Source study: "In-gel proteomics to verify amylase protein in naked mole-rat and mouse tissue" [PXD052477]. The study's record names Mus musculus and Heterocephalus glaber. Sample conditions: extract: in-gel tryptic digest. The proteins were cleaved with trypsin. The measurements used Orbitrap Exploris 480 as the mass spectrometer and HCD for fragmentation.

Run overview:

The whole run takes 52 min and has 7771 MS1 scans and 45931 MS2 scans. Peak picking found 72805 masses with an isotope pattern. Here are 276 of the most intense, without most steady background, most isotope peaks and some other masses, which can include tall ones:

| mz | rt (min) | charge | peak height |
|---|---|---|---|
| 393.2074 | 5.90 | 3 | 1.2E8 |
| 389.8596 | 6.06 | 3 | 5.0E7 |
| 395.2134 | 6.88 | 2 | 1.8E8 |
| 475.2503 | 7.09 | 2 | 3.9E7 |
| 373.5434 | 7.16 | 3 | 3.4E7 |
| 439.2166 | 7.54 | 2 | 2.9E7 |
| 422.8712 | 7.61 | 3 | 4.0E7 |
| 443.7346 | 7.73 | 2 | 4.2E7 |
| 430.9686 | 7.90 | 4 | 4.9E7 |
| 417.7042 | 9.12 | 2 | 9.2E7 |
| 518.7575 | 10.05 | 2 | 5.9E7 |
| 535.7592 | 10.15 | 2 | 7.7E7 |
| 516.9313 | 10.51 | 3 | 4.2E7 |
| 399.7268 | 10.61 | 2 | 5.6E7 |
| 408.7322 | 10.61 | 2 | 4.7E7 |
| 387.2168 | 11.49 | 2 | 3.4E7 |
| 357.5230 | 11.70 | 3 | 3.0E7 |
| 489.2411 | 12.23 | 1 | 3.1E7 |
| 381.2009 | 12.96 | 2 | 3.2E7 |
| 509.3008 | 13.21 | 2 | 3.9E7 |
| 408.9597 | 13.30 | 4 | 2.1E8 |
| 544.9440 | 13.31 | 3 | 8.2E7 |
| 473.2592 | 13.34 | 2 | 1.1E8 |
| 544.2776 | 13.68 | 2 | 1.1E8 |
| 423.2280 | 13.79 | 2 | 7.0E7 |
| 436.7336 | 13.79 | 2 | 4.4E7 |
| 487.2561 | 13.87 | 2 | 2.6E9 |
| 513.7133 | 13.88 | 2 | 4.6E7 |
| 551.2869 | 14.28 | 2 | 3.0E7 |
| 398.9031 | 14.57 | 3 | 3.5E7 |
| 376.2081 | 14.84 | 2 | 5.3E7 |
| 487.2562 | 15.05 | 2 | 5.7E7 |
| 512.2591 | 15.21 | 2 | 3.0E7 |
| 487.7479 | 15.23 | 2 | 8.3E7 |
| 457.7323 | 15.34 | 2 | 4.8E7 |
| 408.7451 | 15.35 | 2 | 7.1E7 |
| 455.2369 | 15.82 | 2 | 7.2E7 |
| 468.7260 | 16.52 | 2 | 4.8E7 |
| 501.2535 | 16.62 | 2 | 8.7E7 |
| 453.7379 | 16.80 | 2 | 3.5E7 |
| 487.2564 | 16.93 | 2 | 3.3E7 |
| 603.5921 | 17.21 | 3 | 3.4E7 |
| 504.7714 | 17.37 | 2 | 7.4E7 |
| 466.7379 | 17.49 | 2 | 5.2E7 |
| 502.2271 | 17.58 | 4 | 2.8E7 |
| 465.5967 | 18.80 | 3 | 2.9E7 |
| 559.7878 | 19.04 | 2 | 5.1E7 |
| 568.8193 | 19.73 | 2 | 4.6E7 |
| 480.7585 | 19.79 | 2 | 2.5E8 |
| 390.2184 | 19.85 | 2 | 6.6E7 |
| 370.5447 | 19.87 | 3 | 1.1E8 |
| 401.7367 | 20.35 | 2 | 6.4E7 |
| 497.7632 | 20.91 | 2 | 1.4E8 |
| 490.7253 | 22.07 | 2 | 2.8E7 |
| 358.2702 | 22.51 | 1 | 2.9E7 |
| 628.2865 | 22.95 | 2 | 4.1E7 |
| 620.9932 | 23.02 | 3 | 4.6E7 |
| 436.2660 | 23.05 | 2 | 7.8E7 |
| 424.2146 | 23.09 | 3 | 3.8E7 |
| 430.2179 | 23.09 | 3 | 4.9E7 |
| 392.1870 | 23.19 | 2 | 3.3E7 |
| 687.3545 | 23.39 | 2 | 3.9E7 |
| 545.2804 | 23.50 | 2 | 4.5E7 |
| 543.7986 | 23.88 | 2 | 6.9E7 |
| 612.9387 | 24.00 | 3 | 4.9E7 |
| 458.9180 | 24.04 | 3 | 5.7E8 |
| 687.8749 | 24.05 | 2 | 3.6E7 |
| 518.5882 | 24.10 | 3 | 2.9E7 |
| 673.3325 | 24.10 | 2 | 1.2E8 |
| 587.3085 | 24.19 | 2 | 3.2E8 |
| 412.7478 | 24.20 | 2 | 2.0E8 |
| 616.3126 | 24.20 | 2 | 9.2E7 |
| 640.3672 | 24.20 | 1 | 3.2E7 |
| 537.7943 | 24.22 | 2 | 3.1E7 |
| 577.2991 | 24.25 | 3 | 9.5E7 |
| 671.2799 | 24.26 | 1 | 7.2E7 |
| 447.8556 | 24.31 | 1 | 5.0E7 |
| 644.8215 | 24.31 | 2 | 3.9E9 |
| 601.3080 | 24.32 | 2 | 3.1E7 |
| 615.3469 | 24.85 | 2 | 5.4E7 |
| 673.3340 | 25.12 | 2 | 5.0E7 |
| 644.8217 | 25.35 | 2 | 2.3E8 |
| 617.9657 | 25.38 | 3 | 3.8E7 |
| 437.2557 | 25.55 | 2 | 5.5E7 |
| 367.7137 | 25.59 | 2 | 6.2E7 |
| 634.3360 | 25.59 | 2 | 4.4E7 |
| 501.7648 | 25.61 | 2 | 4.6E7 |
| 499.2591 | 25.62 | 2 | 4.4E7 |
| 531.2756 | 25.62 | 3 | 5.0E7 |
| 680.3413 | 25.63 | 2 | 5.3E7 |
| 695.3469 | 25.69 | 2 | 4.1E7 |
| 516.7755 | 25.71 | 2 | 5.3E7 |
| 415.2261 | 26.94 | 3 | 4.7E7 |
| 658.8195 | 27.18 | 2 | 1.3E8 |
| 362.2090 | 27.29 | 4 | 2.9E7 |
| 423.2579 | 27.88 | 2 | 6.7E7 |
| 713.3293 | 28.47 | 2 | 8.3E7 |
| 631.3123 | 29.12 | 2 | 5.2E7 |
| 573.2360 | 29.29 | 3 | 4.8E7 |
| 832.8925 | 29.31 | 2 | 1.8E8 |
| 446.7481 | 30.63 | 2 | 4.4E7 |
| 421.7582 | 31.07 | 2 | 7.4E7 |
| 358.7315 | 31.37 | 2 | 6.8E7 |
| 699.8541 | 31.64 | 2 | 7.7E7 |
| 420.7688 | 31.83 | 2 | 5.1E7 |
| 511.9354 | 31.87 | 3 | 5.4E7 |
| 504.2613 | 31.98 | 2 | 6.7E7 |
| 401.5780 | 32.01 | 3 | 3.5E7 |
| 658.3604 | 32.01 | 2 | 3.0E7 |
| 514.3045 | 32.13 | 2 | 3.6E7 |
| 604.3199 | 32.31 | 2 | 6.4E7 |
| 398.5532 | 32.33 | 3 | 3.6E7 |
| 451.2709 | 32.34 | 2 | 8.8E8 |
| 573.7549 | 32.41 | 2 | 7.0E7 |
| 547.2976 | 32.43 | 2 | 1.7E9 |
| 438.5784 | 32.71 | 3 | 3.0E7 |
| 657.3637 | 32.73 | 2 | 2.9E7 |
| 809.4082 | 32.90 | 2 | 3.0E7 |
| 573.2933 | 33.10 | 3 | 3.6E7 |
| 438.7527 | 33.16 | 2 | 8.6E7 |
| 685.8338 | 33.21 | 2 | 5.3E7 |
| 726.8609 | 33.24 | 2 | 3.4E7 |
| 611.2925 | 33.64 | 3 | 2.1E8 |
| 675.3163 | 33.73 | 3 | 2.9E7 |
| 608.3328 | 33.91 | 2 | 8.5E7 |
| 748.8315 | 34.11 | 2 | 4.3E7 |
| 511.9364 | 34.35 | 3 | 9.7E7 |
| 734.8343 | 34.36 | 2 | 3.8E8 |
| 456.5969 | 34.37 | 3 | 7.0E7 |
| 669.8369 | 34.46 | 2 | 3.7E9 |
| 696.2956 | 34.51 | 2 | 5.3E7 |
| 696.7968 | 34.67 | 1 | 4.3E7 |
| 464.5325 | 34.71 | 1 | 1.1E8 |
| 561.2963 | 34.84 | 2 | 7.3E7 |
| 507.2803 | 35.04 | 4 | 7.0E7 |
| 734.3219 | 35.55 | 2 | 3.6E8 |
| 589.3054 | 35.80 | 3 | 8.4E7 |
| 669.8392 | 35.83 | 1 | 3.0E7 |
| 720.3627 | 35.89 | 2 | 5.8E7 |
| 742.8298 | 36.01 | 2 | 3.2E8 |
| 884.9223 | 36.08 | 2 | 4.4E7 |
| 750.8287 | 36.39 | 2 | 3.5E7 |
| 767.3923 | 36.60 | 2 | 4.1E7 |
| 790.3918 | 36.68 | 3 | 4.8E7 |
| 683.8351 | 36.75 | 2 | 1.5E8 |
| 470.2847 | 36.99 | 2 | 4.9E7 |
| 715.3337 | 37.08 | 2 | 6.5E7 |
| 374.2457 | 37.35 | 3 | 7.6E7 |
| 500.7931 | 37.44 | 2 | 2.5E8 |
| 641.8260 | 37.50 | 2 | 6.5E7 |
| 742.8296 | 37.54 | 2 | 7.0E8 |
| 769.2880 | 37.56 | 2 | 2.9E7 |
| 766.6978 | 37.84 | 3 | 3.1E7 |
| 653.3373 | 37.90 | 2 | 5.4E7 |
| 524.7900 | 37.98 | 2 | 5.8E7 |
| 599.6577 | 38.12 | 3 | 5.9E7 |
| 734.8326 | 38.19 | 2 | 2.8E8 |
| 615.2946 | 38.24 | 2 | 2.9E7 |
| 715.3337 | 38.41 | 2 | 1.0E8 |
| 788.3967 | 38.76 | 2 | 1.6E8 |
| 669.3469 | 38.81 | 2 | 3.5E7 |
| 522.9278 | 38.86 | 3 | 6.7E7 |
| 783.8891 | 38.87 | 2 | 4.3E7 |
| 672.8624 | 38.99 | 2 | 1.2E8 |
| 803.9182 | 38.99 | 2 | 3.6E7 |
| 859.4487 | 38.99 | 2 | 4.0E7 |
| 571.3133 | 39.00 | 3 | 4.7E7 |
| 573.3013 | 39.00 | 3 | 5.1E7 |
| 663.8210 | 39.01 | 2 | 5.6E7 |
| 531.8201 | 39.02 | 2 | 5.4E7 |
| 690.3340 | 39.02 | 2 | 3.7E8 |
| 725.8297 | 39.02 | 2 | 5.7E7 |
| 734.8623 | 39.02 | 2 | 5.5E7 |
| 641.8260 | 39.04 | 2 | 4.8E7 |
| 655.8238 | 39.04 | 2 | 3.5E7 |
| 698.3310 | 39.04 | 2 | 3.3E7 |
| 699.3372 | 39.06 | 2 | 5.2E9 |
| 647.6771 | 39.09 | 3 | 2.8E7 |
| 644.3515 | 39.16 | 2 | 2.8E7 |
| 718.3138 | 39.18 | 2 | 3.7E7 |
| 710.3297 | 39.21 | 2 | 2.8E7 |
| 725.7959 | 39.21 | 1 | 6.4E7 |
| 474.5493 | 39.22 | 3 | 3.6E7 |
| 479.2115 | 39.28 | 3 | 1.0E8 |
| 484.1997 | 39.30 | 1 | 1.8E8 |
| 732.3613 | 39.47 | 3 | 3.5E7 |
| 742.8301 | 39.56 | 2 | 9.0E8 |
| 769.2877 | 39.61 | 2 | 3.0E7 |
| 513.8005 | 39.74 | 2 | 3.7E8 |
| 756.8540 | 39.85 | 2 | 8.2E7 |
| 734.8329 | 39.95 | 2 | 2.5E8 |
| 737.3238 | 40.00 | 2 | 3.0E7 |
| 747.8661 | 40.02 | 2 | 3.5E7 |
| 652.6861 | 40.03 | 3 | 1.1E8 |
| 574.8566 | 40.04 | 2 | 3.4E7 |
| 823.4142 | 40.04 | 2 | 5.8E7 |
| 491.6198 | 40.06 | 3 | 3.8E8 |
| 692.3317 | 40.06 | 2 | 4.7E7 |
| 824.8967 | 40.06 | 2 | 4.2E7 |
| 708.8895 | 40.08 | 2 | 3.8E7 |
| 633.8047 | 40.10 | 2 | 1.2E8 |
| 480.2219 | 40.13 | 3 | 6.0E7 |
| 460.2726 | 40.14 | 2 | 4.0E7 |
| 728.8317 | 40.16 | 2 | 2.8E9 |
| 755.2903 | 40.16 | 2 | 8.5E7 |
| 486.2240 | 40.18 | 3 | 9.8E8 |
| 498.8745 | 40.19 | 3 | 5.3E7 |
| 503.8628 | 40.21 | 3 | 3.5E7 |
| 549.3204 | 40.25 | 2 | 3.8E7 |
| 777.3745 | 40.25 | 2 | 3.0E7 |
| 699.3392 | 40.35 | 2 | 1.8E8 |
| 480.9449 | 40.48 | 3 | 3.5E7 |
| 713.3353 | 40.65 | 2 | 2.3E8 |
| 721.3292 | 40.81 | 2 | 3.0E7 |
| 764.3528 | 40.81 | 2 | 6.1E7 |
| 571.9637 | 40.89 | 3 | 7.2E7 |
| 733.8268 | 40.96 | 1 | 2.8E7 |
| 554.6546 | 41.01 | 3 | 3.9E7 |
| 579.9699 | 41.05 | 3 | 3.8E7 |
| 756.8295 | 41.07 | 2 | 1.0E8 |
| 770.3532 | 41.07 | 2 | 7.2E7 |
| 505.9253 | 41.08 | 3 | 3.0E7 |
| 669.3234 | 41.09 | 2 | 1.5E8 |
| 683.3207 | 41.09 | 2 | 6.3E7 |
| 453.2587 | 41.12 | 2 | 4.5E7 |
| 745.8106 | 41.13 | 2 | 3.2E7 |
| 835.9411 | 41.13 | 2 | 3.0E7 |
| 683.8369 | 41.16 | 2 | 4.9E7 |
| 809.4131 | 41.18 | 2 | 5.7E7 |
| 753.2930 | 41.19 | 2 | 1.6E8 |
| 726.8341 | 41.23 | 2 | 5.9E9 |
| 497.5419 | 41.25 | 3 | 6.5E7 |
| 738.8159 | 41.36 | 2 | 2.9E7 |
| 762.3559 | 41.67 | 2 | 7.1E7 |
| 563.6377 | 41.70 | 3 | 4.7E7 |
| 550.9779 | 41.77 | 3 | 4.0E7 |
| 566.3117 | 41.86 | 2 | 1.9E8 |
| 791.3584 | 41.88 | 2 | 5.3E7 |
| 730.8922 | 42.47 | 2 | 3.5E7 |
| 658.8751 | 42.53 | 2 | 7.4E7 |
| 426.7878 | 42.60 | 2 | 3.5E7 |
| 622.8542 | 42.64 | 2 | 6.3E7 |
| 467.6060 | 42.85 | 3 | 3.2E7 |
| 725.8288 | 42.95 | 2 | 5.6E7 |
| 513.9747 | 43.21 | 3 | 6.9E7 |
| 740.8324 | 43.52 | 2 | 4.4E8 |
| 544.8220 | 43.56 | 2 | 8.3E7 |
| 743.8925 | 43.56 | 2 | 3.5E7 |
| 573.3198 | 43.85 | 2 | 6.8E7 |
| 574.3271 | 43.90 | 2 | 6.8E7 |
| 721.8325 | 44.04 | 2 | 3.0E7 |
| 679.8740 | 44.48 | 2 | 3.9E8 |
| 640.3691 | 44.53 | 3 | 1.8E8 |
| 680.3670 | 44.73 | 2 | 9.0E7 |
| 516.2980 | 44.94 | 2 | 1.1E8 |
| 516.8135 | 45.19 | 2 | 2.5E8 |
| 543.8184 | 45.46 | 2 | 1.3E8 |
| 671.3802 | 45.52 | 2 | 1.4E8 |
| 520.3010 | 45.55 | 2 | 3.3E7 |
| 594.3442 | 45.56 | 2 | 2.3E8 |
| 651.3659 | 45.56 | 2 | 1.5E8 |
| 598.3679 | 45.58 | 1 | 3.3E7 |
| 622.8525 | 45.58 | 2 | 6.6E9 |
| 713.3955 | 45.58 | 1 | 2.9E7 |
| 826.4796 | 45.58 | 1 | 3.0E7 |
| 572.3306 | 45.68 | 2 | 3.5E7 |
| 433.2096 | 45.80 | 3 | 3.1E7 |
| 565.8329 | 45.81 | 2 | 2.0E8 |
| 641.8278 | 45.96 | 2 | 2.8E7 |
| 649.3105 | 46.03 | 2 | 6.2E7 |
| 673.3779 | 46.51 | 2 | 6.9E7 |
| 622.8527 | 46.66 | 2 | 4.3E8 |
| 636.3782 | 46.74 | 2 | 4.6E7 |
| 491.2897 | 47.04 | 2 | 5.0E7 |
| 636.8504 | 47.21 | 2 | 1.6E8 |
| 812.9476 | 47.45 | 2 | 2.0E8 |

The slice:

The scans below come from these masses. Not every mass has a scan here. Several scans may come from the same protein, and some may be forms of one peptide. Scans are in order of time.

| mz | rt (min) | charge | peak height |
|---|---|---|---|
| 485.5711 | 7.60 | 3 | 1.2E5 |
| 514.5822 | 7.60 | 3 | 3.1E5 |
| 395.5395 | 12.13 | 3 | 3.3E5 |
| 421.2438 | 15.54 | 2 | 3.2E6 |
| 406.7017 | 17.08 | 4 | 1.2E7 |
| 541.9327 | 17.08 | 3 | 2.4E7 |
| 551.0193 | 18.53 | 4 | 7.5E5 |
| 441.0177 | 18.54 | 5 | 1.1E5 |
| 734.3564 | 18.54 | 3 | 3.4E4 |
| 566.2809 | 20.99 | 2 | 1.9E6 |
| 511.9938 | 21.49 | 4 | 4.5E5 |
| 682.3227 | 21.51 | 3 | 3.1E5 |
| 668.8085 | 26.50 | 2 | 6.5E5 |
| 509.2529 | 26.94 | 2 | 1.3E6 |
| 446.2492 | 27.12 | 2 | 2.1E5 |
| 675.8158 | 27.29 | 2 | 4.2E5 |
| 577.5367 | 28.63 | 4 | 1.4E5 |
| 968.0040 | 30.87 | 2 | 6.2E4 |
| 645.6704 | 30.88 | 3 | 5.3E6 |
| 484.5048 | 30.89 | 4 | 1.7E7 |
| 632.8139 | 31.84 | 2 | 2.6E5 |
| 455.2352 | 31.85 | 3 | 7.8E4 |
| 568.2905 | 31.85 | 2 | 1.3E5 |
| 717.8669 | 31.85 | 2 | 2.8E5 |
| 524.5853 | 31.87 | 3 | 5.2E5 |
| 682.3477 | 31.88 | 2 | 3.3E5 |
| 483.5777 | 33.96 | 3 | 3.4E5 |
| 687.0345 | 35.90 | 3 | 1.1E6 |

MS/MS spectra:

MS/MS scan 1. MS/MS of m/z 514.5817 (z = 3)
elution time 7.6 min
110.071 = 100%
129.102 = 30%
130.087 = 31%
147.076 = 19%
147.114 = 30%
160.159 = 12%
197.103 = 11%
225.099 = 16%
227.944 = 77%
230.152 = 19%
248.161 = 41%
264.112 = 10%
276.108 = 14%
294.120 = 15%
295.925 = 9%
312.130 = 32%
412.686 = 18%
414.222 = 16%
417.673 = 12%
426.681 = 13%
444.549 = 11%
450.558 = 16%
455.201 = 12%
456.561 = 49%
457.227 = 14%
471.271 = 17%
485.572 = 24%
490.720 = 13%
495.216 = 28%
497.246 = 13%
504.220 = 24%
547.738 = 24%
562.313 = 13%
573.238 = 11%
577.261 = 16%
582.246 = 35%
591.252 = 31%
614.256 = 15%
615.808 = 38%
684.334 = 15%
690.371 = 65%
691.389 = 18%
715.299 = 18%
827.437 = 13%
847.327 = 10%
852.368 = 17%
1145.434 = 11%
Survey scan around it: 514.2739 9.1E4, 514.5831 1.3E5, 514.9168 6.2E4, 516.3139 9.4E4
Fragment annotation:
110.071  imm. H
129.102  y1-H2O
130.087  y1-NH3
147.076  a2
147.114  y1
197.103  SH-CO internal
225.099  SH internal
230.152  y2-H2O
248.161  y2
294.120  b3-H2O
312.130  b3
414.222  y9++
417.673  b8-H2O++
426.681  b8++
455.201  b9++
456.561  y14+++
485.572  y15+++
490.720  b10++
547.738  b12++
562.313  y6
582.246  b13-H2O++
591.252  b13++
614.256  b6
615.808  y13++
684.334  y14++
690.371  y8
715.299  b7
827.437  y9
852.368  b8
ID: SSHSSQTHGAGGSITK (99%)

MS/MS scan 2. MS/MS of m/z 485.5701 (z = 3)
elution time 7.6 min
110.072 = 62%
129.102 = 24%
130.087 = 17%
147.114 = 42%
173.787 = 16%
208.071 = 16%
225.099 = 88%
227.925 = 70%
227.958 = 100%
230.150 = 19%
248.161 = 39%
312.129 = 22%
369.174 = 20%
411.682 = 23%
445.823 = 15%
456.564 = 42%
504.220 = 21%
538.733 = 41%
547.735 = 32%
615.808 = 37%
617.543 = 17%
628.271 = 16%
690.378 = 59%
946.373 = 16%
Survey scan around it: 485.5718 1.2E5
Against scan 1, the neutral mass is about 87.03 Da lighter. The two peak together, so the shorter may have broken off the longer in the ion source. The peaks in common include that scan's y1, y2, y8, y13++ and y14+++. Shifted by that mass, divided by the ion's charge: that scan's b3 to 225.099 (b2 here), b7 to 628.271 (b6 here), b9++ to 411.682 (b8++ here), b12++ to 504.220 (b11++ here), b13++ to 547.735 (b12++ here).
Fragment annotation:
110.072  imm. H
129.102  y1-H2O
130.087  y1-NH3
147.114  y1
225.099  b2
230.150  y2-H2O
248.161  y2
312.129  b3
411.682  b8++
456.564  y14+++
504.220  b11++
538.733  b12-H2O++
547.735  b12++
615.808  y13++
628.271  b6
690.378  y8
ID: SHSSQTHGAGGSITK (99%)

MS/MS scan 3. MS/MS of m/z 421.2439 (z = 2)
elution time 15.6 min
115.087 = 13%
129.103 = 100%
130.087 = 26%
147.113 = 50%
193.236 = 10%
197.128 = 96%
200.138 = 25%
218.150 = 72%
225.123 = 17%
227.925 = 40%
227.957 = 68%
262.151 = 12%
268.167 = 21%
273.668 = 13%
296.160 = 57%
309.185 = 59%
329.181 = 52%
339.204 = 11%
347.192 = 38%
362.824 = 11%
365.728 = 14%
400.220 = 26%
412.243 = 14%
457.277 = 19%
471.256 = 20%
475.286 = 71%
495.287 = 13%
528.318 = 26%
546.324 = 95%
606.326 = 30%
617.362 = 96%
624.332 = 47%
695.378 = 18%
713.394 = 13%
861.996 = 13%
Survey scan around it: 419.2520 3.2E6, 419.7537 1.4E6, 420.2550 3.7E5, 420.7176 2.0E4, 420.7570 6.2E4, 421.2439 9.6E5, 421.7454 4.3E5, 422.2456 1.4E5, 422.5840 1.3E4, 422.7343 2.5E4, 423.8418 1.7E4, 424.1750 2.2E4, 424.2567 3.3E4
Fragment annotation:
129.103  y1-H2O
130.087  y1-NH3
147.113  y1
197.128  a2
200.138  y2-H2O
218.150  y2
225.123  b2
268.167  a3
273.668  y5++
296.160  b3
309.185  y6++
329.181  y3-H2O
347.192  y3
365.728  y7++
400.220  AAKE internal
412.243  prec-H2O++
457.277  y4-H2O
475.286  y4
495.287  b5
528.318  y5-H2O
546.324  y5
606.326  b6-H2O
617.362  y6
624.332  b6
695.378  b7
ID: [Gln->pyro-Glu]-QLAAKEAK (99%)

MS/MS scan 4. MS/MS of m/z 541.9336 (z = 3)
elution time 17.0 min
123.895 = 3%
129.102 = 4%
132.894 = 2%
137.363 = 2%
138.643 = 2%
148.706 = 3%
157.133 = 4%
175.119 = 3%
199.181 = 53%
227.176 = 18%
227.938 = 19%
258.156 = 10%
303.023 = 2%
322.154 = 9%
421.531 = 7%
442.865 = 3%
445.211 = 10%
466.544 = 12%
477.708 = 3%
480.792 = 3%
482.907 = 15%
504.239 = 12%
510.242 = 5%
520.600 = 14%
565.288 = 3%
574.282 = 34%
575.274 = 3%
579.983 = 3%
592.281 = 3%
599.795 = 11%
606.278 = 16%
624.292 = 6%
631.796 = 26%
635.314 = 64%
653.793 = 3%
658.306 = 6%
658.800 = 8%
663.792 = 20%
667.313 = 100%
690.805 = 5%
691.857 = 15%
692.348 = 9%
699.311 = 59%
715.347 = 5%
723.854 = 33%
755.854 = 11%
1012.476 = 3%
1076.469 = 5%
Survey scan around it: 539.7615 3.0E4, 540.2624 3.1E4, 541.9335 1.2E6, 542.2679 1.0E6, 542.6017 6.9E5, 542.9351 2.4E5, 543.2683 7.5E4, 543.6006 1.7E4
Fragment annotation:
175.119  y1
199.181  a2
227.176  b2
258.156  y2-CH4SO
322.154  y2
442.865  y10+++
466.544  y11+++
477.708  y7++
504.239  y12+++
520.600  prec-CH4SO+++
574.282  y9-CH4SO++
606.278  y9++
631.796  y10-CH4SO++
663.792  y10++
667.313  y11-CH4SO++
699.311  y11++
723.854  y12-CH4SO++
755.854  y12++
ID: LLADKEREM[Oxidation]AEM[Oxidation]R (99%)

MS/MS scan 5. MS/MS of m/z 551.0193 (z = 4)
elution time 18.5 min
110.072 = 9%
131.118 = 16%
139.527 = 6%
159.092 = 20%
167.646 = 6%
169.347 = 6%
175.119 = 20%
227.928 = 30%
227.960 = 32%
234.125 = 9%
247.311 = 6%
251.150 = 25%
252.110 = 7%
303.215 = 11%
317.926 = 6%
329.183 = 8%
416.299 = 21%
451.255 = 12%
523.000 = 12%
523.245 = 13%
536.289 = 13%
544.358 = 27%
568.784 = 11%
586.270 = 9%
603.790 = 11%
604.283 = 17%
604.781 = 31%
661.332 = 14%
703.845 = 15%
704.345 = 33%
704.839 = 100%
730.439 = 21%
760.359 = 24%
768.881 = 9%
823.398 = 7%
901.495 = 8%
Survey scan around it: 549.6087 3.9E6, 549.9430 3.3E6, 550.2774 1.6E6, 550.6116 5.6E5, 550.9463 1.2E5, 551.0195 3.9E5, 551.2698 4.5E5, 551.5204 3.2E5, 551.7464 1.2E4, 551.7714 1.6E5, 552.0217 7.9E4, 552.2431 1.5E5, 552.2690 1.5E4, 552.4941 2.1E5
Fragment annotation:
110.072  imm. H
159.092  imm. W
175.119  y1
251.150  b2
303.215  y2
416.299  y3
451.255  y7++
544.358  y4
730.439  y5
823.398  b7
901.495  y7
ID: LHNKSNEDQSM[Oxidation]GNWQIKR (90%)

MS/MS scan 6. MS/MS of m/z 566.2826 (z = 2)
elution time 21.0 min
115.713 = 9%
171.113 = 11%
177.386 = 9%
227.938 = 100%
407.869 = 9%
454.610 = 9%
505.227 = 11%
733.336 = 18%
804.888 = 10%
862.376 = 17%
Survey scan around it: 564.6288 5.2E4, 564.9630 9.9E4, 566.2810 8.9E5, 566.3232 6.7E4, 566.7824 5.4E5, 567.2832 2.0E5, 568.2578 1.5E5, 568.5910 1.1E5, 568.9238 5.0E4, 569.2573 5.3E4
Fragment annotation:
171.113  b2
505.227  y5
733.336  y7
862.376  y8
ID: VAVEEVDEGGK (90%)

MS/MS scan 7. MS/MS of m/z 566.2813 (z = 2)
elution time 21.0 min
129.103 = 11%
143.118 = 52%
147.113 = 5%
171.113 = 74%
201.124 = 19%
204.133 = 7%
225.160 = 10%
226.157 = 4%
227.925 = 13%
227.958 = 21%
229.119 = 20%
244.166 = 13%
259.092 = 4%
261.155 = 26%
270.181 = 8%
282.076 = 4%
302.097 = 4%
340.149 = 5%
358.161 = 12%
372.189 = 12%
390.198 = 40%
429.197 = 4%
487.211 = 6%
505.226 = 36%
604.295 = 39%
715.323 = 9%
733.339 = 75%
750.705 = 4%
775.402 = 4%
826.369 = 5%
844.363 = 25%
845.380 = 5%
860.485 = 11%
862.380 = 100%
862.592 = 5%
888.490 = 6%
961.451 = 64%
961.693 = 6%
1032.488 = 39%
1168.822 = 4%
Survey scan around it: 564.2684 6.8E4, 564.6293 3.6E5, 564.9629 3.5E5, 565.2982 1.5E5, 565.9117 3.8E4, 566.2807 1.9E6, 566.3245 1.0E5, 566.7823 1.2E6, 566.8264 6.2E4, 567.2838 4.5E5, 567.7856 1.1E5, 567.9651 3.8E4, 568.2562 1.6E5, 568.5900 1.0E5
The same precursor as scan 6 and at about the same time. The peaks in common include that scan's b2, y5, y7 and y8.
Fragment annotation:
129.103  y1-H2O
143.118  a2
147.113  y1
171.113  b2
201.124  VE-CO internal
204.133  y2
229.119  VE internal
259.092  EE internal
261.155  y3
270.181  b3
302.097  DEG internal
340.149  VEE-H2O internal
358.161  VEE internal
372.189  y4-H2O
390.198  y4
429.197  AVEE internal
487.211  y5-H2O
505.226  y5
604.295  y6
715.323  y7-H2O
733.339  y7
844.363  y8-H2O
862.380  y8
961.451  y9
1032.488  y10
ID: VAVEEVDEGGK (99%)

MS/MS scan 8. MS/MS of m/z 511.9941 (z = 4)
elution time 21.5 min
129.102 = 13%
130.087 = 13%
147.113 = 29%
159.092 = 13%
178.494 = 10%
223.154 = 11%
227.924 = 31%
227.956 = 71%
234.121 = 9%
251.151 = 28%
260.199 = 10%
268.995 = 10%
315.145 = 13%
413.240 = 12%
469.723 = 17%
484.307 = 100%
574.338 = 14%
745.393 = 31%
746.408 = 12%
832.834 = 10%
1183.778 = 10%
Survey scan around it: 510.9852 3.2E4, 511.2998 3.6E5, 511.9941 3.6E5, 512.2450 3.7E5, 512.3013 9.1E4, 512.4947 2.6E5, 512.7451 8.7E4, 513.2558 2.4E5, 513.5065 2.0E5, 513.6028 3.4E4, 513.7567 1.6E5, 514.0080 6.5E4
Against scan 5, the neutral mass is about 156.10 Da lighter. The peaks in common include that scan's b2. Moved by the same mass: that scan's y2 to 147.113 (y1 here), y3 to 260.199 (y2 here), y5 to 574.338 (y4 here), y7 to 745.393 (y6 here).
Fragment annotation:
129.102  y1-H2O
130.087  y1-NH3
147.113  y1
159.092  imm. W
223.154  a2
251.151  b2
260.199  y2
469.723  b8++
574.338  y4
745.393  y6
ID: LHNKSNEDQSM[Oxidation]GNWQIK (90%)

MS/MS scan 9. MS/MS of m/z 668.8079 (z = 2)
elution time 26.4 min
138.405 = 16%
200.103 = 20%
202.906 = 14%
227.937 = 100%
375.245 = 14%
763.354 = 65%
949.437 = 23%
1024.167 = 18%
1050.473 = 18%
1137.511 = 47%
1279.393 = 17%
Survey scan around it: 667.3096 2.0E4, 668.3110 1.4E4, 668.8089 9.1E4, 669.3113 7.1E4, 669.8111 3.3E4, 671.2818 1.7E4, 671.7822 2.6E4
Fragment annotation:
200.103  b2
763.354  y7
949.437  y8
1050.473  y9
1137.511  y10
ID: AQSTWGC[Carbamidomethyl]GNSLR (90%)

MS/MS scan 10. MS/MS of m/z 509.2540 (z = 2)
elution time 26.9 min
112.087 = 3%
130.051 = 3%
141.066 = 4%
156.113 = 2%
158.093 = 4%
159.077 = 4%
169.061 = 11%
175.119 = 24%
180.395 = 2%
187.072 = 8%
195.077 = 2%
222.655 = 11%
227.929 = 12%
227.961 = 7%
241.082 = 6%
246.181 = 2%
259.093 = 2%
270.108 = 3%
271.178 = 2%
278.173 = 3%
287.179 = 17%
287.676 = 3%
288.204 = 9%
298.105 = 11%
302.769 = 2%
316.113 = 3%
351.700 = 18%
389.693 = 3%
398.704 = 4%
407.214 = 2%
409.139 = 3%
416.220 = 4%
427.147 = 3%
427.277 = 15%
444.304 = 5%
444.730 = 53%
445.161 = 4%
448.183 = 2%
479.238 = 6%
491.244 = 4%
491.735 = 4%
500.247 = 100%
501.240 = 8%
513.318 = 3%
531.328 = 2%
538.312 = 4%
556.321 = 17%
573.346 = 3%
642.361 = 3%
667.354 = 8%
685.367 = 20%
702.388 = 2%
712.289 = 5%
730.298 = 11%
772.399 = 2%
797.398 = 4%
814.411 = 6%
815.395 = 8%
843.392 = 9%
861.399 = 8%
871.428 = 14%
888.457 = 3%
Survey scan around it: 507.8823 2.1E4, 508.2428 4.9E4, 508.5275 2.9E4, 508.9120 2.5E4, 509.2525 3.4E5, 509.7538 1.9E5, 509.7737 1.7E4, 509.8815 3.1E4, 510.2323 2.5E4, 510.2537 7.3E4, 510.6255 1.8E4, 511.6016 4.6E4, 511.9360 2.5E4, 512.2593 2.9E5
Fragment annotation:
112.087  imm. R-NH3
158.093  y1-NH3
159.077  a2
169.061  b2-H2O
175.119  y1
187.072  b2
241.082  EE-H2O internal
259.093  EE internal
271.178  y2-NH3
278.173  y4-H2O++
287.179  y4++
288.204  y2
298.105  b3-H2O
316.113  b3
351.700  y5++
407.214  y6-H2O++
416.220  y6++
427.147  b4-H2O
427.277  y3-NH3
444.304  y3
444.730  y7++
445.161  b4
500.247  prec-H2O++
556.321  y4-NH3
573.346  y4
685.367  y5-NH3
702.388  y5
712.289  b6-H2O
730.298  b6
814.411  y6-NH3
815.395  a7
843.392  b7
871.428  y7-NH3
888.457  y7
ID: EGEEERLR (99%)

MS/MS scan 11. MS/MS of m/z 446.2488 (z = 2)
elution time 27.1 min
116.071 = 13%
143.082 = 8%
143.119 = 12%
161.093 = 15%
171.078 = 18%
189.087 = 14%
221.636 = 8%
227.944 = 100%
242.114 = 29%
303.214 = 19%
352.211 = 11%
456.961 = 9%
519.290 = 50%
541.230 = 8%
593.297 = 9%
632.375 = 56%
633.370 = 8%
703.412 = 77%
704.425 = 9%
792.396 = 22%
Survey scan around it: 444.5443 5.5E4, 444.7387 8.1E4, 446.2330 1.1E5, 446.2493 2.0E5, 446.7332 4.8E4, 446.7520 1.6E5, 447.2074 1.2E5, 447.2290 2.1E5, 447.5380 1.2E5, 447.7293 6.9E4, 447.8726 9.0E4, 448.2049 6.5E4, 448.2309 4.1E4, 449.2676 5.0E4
Fragment annotation:
161.093  a2
171.078  b2-H2O
189.087  b2
242.114  b3-H2O
303.214  y2
352.211  y6++
519.290  y4
632.375  y5
703.412  y6
ID: STALSEKR (99%)

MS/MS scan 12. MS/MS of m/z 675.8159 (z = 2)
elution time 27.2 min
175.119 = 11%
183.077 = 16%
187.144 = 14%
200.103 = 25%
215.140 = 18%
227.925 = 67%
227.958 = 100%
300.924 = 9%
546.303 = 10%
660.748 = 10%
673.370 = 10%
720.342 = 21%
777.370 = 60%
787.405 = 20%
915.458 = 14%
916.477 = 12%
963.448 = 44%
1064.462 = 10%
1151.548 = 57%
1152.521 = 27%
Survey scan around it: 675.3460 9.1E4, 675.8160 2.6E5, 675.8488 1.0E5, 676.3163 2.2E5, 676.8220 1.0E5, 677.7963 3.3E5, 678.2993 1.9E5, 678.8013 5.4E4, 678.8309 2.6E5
Against scan 9, this peptide measures about 14.02 Da heavier. Recurring here: scan 9's b2. Shifted by that mass: scan 9's y7 to 777.370, y8 to 963.448.
Fragment annotation:
175.119  y1
183.077  b2-NH3
200.103  b2
546.303  y5
720.342  y6
777.370  y7
963.448  y8
ID: AQSTWGC[Propionamide]GNSLR (90%)

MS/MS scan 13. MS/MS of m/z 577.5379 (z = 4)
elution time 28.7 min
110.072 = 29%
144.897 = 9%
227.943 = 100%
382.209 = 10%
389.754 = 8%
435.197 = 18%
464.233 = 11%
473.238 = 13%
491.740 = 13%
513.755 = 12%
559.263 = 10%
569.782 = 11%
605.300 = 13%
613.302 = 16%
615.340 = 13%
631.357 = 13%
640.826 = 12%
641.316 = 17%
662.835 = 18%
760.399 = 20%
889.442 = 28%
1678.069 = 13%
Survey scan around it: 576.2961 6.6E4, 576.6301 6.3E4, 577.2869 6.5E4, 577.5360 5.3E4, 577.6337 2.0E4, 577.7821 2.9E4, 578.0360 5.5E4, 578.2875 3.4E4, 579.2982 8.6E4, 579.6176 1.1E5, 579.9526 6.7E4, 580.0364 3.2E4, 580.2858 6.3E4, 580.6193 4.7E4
Fragment annotation:
110.072  imm. H
513.755  y8++
613.302  y11++
631.357  y5
641.316  b13++
662.835  y12++
760.399  y6
889.442  y7
ID: [Gln->pyro-Glu]-QSAERNSNLVGAAHEELQQSR (90%)

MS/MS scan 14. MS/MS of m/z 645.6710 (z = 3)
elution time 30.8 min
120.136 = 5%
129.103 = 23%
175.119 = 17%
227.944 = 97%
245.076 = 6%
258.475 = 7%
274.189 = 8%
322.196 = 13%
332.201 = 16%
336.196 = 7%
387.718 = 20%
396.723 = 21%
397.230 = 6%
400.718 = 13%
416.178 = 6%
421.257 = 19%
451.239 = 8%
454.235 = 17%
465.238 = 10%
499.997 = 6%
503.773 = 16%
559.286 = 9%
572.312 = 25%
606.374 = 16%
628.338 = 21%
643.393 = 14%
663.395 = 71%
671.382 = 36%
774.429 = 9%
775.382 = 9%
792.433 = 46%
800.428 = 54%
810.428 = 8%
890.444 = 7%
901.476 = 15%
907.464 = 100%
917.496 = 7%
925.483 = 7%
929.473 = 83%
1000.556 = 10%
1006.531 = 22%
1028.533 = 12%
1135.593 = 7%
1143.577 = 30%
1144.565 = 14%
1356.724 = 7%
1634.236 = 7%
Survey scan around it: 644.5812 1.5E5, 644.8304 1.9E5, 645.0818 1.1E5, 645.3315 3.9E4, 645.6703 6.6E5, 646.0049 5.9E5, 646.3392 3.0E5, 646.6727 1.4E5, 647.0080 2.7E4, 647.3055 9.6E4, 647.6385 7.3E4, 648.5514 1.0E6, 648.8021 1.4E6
Fragment annotation:
175.119  y1
245.076  DE internal
274.189  y2
332.201  y6++
336.196  b7++
387.718  y7-H2O++
396.723  y7++
400.718  b8++
421.257  y3
454.235  y8++
465.238  b9++
503.773  y9++
559.286  y10-H2O++
572.312  b6
606.374  y5
643.393  a7
663.395  y6
671.382  b7
774.429  y7-H2O
792.433  y7
800.428  b8
890.444  y8-NH3
901.476  a9
907.464  y8
929.473  b9
1006.531  y9
1028.533  b10
1135.593  y10
1143.577  b11
ID: TSGRVAVEEVDEGGKFVR (99%)

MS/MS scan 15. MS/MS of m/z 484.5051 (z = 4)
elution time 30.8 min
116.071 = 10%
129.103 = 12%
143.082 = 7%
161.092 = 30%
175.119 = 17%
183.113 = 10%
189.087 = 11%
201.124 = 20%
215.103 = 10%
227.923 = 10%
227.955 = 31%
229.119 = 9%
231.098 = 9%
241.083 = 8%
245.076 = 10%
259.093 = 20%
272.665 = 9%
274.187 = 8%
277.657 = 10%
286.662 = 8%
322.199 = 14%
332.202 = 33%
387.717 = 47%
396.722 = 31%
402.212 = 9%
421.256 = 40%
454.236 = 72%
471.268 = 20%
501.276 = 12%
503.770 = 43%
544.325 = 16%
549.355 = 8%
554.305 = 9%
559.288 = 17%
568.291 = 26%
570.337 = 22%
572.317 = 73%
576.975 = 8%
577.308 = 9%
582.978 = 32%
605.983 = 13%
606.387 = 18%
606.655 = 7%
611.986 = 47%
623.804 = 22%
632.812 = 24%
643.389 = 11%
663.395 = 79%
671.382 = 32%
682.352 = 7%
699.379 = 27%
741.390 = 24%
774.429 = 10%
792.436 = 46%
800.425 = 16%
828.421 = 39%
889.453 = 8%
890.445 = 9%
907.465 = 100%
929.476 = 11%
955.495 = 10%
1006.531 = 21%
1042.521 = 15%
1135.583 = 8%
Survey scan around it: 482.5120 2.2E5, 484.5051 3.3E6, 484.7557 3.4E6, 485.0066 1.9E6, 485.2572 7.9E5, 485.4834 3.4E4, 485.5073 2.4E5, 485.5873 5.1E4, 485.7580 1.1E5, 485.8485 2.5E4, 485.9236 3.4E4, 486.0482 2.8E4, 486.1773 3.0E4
Same neutral mass as scan 14, in a different charge state and at about the same time. Recurring here: that scan's y6++, y7, y7++, y8, y8++, y9, y9++ and y10.
Fragment annotation:
161.092  a2
175.119  y1
189.087  b2
201.124  VE-CO internal
215.103  VD internal
229.119  VE internal
231.098  EE-CO internal
241.083  EE-H2O internal
245.076  DE internal
259.093  EE internal
274.187  y2
277.657  b6-H2O++
286.662  b6++
332.202  y6++
387.717  y7-H2O++
396.722  y7++
402.212  b4
421.256  y3
454.236  y8++
501.276  b5
503.770  y9++
544.325  a6
549.355  y4
554.305  b6-H2O
559.288  y10-H2O++
568.291  y10++
572.317  b6
582.978  y16+++
611.986  y17+++
623.804  y11-H2O++
632.812  y11++
643.389  a7
663.395  y6
671.382  b7
682.352  y12++
774.429  y7-H2O
792.436  y7
800.425  b8
889.453  y8-H2O
890.445  y8-NH3
907.465  y8
929.476  b9
1006.531  y9
1135.583  y10
ID: TSGRVAVEEVDEGGKFVR (99%)

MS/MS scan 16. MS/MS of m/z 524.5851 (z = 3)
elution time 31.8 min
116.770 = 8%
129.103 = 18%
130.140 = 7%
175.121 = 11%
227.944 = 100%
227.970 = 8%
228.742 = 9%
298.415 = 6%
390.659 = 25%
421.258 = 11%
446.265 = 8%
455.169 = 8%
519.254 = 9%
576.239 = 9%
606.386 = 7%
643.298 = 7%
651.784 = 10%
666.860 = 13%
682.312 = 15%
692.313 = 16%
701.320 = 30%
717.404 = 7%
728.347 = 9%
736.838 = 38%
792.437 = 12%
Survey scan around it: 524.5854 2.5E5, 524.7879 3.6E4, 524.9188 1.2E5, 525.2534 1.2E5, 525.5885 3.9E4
Fragment annotation:
175.121  y1
421.258  y3
576.239  b11++
651.784  y11++
692.313  y12-H2O++
701.320  y12++
736.838  y13++
792.437  y7
ID: VAVEEVDEGGKFVR + a calcium ion in place of two protons (+37.947 Da) (site open) (40%)

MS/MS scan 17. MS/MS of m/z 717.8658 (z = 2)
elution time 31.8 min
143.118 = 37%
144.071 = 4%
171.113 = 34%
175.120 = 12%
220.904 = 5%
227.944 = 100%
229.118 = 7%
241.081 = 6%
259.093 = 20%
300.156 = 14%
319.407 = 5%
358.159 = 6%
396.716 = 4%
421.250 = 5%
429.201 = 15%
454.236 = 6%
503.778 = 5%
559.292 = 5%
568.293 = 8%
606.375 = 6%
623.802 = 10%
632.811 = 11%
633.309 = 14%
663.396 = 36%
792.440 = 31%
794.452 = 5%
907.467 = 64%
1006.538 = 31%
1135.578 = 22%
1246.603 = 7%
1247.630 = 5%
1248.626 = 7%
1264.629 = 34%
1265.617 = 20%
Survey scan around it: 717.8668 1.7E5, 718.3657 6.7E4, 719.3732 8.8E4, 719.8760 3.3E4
Relative to scan 14, the neutral mass is about 500.27 Da lighter. Recurring here: that scan's y6, y7, y7++, y8, y8++, y9, y9++ and y10. Shifted by that mass: scan 14's b7 to 171.113 (b2 here), b8 to 300.156 (b3 here), b9 to 429.201 (b4 here).
Fragment annotation:
143.118  a2
171.113  b2
175.120  y1
229.118  VE internal
241.081  EE-H2O internal
259.093  EE internal
300.156  b3
358.159  VEE internal
396.716  y7++
421.250  y3
429.201  b4
454.236  y8++
503.778  y9++
559.292  y10-H2O++
568.293  y10++
606.375  y5
623.802  y11-H2O++
632.811  y11++
633.309  y11++ isotope
663.396  y6
792.440  y7
907.467  y8
1006.538  y9
1135.578  y10
1246.603  y11-H2O
1264.629  y11
ID: AVEEVDEGGKFVR (99%)

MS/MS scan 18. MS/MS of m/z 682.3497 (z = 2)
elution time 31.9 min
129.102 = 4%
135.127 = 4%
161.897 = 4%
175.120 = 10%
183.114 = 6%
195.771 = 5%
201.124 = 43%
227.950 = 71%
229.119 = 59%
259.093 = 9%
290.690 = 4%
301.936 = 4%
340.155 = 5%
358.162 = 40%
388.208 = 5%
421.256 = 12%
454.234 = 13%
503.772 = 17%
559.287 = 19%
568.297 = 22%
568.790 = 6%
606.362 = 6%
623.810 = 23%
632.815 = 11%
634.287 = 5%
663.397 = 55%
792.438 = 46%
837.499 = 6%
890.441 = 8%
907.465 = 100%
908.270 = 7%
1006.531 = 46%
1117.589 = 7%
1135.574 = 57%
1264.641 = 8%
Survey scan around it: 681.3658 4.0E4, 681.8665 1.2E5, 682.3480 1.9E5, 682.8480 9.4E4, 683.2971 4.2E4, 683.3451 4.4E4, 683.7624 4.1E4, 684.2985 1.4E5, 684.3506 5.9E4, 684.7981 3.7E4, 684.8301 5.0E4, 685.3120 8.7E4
Against scan 17, this peptide measures about 71.03 Da lighter. The two peak together, so the shorter may have broken off the longer in the ion source. The peaks in common include scan 17's y8, y8++, y9, y9++, y10, y10++, y11 and y11++. Shifted by that mass: scan 17's b3 to 229.119 (b2 here), b4 to 358.162 (b3 here).
Fragment annotation:
175.120  y1
201.124  a2
229.119  b2
259.093  EE internal
340.155  b3-H2O
358.162  b3
388.208  y7-NH3++
421.256  y3
454.234  y8++
503.772  y9++
559.287  y10-H2O++
568.297  y10++
623.810  y11-H2O++
632.815  y11++
663.397  y6
792.438  y7
890.441  y8-NH3
907.465  y8
1006.531  y9
1135.574  y10
1264.641  y11
ID: VEEVDEGGKFVR (99%)

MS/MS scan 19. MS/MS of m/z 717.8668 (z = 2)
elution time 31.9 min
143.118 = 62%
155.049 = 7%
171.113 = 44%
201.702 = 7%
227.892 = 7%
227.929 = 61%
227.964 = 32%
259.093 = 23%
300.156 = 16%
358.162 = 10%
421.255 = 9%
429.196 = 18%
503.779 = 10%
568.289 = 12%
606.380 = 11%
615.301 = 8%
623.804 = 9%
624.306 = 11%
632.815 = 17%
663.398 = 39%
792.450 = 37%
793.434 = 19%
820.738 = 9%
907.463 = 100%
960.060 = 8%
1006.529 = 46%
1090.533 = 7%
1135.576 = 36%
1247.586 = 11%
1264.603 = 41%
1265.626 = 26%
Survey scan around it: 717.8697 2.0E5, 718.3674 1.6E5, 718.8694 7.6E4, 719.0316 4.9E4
Same precursor as scan 17 and at about the same time. Recurring here: scan 17's y7, y8, y9, y9++, y10, y10++, y11 and y11++.
Fragment annotation:
143.118  a2
171.113  b2
259.093  EE internal
300.156  b3
358.162  VEE internal
421.255  y3
429.196  b4
503.779  y9++
568.289  y10++
606.380  y5
623.804  y11-H2O++
624.306  y11-NH3++
632.815  y11++
663.398  y6
792.450  y7
907.463  y8
1006.529  y9
1135.576  y10
1247.586  y11-NH3
1264.603  y11
ID: AVEEVDEGGKFVR (99%)

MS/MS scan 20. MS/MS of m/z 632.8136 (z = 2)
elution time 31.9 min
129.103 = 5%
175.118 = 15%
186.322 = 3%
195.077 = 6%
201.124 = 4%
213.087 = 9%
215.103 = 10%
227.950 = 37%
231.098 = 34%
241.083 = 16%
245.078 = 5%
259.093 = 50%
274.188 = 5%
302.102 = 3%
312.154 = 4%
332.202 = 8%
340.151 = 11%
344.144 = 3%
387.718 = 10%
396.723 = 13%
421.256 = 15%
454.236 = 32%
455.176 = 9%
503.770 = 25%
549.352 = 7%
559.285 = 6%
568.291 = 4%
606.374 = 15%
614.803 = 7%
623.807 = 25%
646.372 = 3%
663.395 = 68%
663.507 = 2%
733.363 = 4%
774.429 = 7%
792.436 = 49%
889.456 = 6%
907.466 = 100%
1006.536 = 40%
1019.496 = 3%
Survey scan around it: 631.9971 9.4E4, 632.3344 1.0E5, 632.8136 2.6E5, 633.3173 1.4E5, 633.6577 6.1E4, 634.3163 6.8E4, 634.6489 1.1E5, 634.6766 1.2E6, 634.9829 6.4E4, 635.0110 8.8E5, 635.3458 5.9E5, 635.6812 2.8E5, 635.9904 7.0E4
Compared with scan 18, the neutral mass is about 99.07 Da lighter. The peaks in common include that scan's y3, y6, y7, y8, y8++, y9, y9++ and y10++. Moved by the same mass: that scan's b3 to 259.093 (b2 here).
Fragment annotation:
175.118  y1
215.103  VD internal
231.098  a2
241.083  b2-H2O
245.078  DE internal
259.093  b2
274.188  y2
332.202  y6++
340.151  b3-H2O
344.144  EVD internal
387.718  y7-H2O++
396.723  y7++
421.256  y3
454.236  y8++
455.176  b4-H2O
503.770  y9++
549.352  y4
559.285  y10-H2O++
568.291  y10++
606.374  y5
623.807  prec-H2O++
646.372  y6-NH3
663.395  y6
774.429  y7-H2O
792.436  y7
889.456  y8-H2O
907.466  y8
1006.536  y9
ID: EEVDEGGKFVR (99%)

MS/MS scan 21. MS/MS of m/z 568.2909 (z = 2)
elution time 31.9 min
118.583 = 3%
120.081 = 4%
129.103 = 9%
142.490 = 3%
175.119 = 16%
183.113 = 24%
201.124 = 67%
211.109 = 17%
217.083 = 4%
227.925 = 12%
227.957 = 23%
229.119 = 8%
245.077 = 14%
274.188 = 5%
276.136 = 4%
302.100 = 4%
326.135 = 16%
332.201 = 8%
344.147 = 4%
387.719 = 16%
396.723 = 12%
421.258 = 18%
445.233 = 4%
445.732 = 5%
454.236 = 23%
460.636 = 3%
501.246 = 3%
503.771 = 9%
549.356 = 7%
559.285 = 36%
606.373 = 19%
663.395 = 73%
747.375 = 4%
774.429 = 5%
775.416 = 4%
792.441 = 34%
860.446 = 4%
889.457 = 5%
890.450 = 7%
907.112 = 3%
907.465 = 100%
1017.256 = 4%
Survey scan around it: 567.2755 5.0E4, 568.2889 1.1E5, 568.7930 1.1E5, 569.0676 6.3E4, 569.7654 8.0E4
Relative to scan 20, the neutral mass is about 129.05 Da lighter. The two peak together, so the shorter may have broken off the longer in the ion source. Recurring here: that scan's y5, y6, y6++, y7, y7++, y8, y8++ and y9++.
Fragment annotation:
120.081  imm. F
175.119  y1
201.124  a2
211.109  b2-H2O
217.083  DE-CO internal
229.119  b2
245.077  DE internal
274.188  y2
302.100  DEG internal
326.135  b3-H2O
332.201  y6++
344.147  b3
387.719  y7-H2O++
396.723  y7++
421.258  y3
445.233  y8-H2O++
454.236  y8++
503.771  y9++
549.356  y4
559.285  prec-H2O++
606.373  y5
663.395  y6
774.429  y7-H2O
775.416  y7-NH3
792.441  y7
889.457  y8-H2O
907.465  y8
ID: EVDEGGKFVR (99%)

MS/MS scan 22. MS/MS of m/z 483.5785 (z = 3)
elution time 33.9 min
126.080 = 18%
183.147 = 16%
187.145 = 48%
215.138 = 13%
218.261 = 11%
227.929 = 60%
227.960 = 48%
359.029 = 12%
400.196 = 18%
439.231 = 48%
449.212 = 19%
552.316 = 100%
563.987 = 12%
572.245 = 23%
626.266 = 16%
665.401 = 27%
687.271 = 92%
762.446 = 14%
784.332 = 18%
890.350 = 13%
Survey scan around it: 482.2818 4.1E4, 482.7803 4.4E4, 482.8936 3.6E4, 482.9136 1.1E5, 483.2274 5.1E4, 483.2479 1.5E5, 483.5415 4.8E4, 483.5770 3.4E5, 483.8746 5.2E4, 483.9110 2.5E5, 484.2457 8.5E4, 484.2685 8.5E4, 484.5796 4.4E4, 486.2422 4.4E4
Fragment annotation:
187.145  LT-CO internal
215.138  LT internal
400.196  b3
439.231  y3
449.212  b8++
552.316  y4
572.245  b5
665.401  y5
687.271  b6
762.446  y6
784.332  b7
ID: RQN[Deamidated]GDDPLLTYR (90%) or RQ[Deamidated]NGDDPLLTYR (10%)
Too few site-determining ions to place the modification firmly.

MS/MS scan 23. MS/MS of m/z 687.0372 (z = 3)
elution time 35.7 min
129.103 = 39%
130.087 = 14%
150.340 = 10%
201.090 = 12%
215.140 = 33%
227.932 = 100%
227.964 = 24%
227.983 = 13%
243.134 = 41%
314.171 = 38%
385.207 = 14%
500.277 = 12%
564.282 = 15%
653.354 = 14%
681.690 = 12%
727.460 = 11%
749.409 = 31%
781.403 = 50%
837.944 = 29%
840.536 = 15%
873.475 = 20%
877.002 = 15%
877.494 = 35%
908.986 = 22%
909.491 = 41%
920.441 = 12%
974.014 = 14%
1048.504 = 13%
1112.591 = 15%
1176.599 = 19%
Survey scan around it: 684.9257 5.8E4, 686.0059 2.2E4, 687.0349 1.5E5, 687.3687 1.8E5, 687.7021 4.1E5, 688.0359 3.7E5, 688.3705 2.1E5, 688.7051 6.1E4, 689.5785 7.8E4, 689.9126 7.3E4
Fragment annotation:
215.140  a2
243.134  b2
314.171  b3
385.207  b4
564.282  y4
749.409  y13-CH4SO++
781.403  y13++
837.944  y14++
873.475  y15++
908.986  y16++
909.491  y16++ isotope
920.441  y7
1048.504  y8
1176.599  y9
ID: LEAALGEAKKQLQDEM[Oxidation]LR (90%)

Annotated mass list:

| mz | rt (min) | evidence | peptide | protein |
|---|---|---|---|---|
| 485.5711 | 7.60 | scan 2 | SHSSQTHGAGGSITK | Lmna |
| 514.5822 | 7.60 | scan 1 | SSHSSQTHGAGGSITK | Lmna |
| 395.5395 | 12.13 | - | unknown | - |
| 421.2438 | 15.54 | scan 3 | [Gln->pyro-Glu]-QLAAKEAK | Lmna |
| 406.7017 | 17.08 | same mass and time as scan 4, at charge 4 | LLADKEREM[Oxidation]AEM[Oxidation]R | Lmna |
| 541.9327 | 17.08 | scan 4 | LLADKEREM[Oxidation]AEM[Oxidation]R | Lmna |
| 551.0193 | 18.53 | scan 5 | LHNKSNEDQSM[Oxidation]GNWQIKR | Lmna |
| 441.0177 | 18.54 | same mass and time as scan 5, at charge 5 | LHNKSNEDQSM[Oxidation]GNWQIKR | Lmna |
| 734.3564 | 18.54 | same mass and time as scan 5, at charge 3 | LHNKSNEDQSM[Oxidation]GNWQIKR | Lmna |
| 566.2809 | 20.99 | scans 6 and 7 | VAVEEVDEGGK | Lmna |
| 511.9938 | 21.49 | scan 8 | LHNKSNEDQSM[Oxidation]GNWQIK | Lmna |
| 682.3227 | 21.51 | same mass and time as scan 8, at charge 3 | LHNKSNEDQSM[Oxidation]GNWQIK | Lmna |
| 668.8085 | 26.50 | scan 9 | AQSTWGC[Carbamidomethyl]GNSLR | Lmna |
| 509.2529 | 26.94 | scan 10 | EGEEERLR | Lmna |
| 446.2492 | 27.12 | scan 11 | STALSEKR | Lmna |
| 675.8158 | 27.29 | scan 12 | AQSTWGC[Propionamide]GNSLR | Lmna |
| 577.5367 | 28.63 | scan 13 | [Gln->pyro-Glu]-QSAERNSNLVGAAHEELQQSR | Lmna |
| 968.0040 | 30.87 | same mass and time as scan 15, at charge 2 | TSGRVAVEEVDEGGKFVR | Lmna |
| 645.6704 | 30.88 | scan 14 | TSGRVAVEEVDEGGKFVR | Lmna |
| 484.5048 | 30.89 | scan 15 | TSGRVAVEEVDEGGKFVR | Lmna |
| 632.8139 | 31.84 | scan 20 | EEVDEGGKFVR | Lmna |
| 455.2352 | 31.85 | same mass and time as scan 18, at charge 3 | VEEVDEGGKFVR | Lmna |
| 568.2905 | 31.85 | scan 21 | EVDEGGKFVR | Lmna |
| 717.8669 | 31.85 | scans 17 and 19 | AVEEVDEGGKFVR | Lmna |
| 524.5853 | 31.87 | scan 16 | VAVEEVDEGGKFVR and a calcium ion in place of two protons (+37.947 Da), position not fixed by the fragments (only a guess) | Lmna, if the peptide is right |
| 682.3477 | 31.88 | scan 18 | VEEVDEGGKFVR | Lmna |
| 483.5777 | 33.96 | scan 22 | RQN[Deamidated]GDDPLLTYR (site uncertain) | Lmna |
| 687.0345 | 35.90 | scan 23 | LEAALGEAKKQLQDEM[Oxidation]LR | Lmna |

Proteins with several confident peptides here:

- Scans 1, 2, 3, 4, 5, 6, 7, 8, 9, 10, 11, 12, 13, 14, 15, 17, 18, 19, 20, 21, 22 and 23: 18 peptides of Prelamin-A/C (Lmna, A0AAX6QQT5, Heterocephalus glaber). These scans cover residues 149-156, 172-189, 276-296, 312-319, 337-349, 381-388, 403-418, 437-483 and 517-528 of its 613 residues. Scan 16 may belong here too.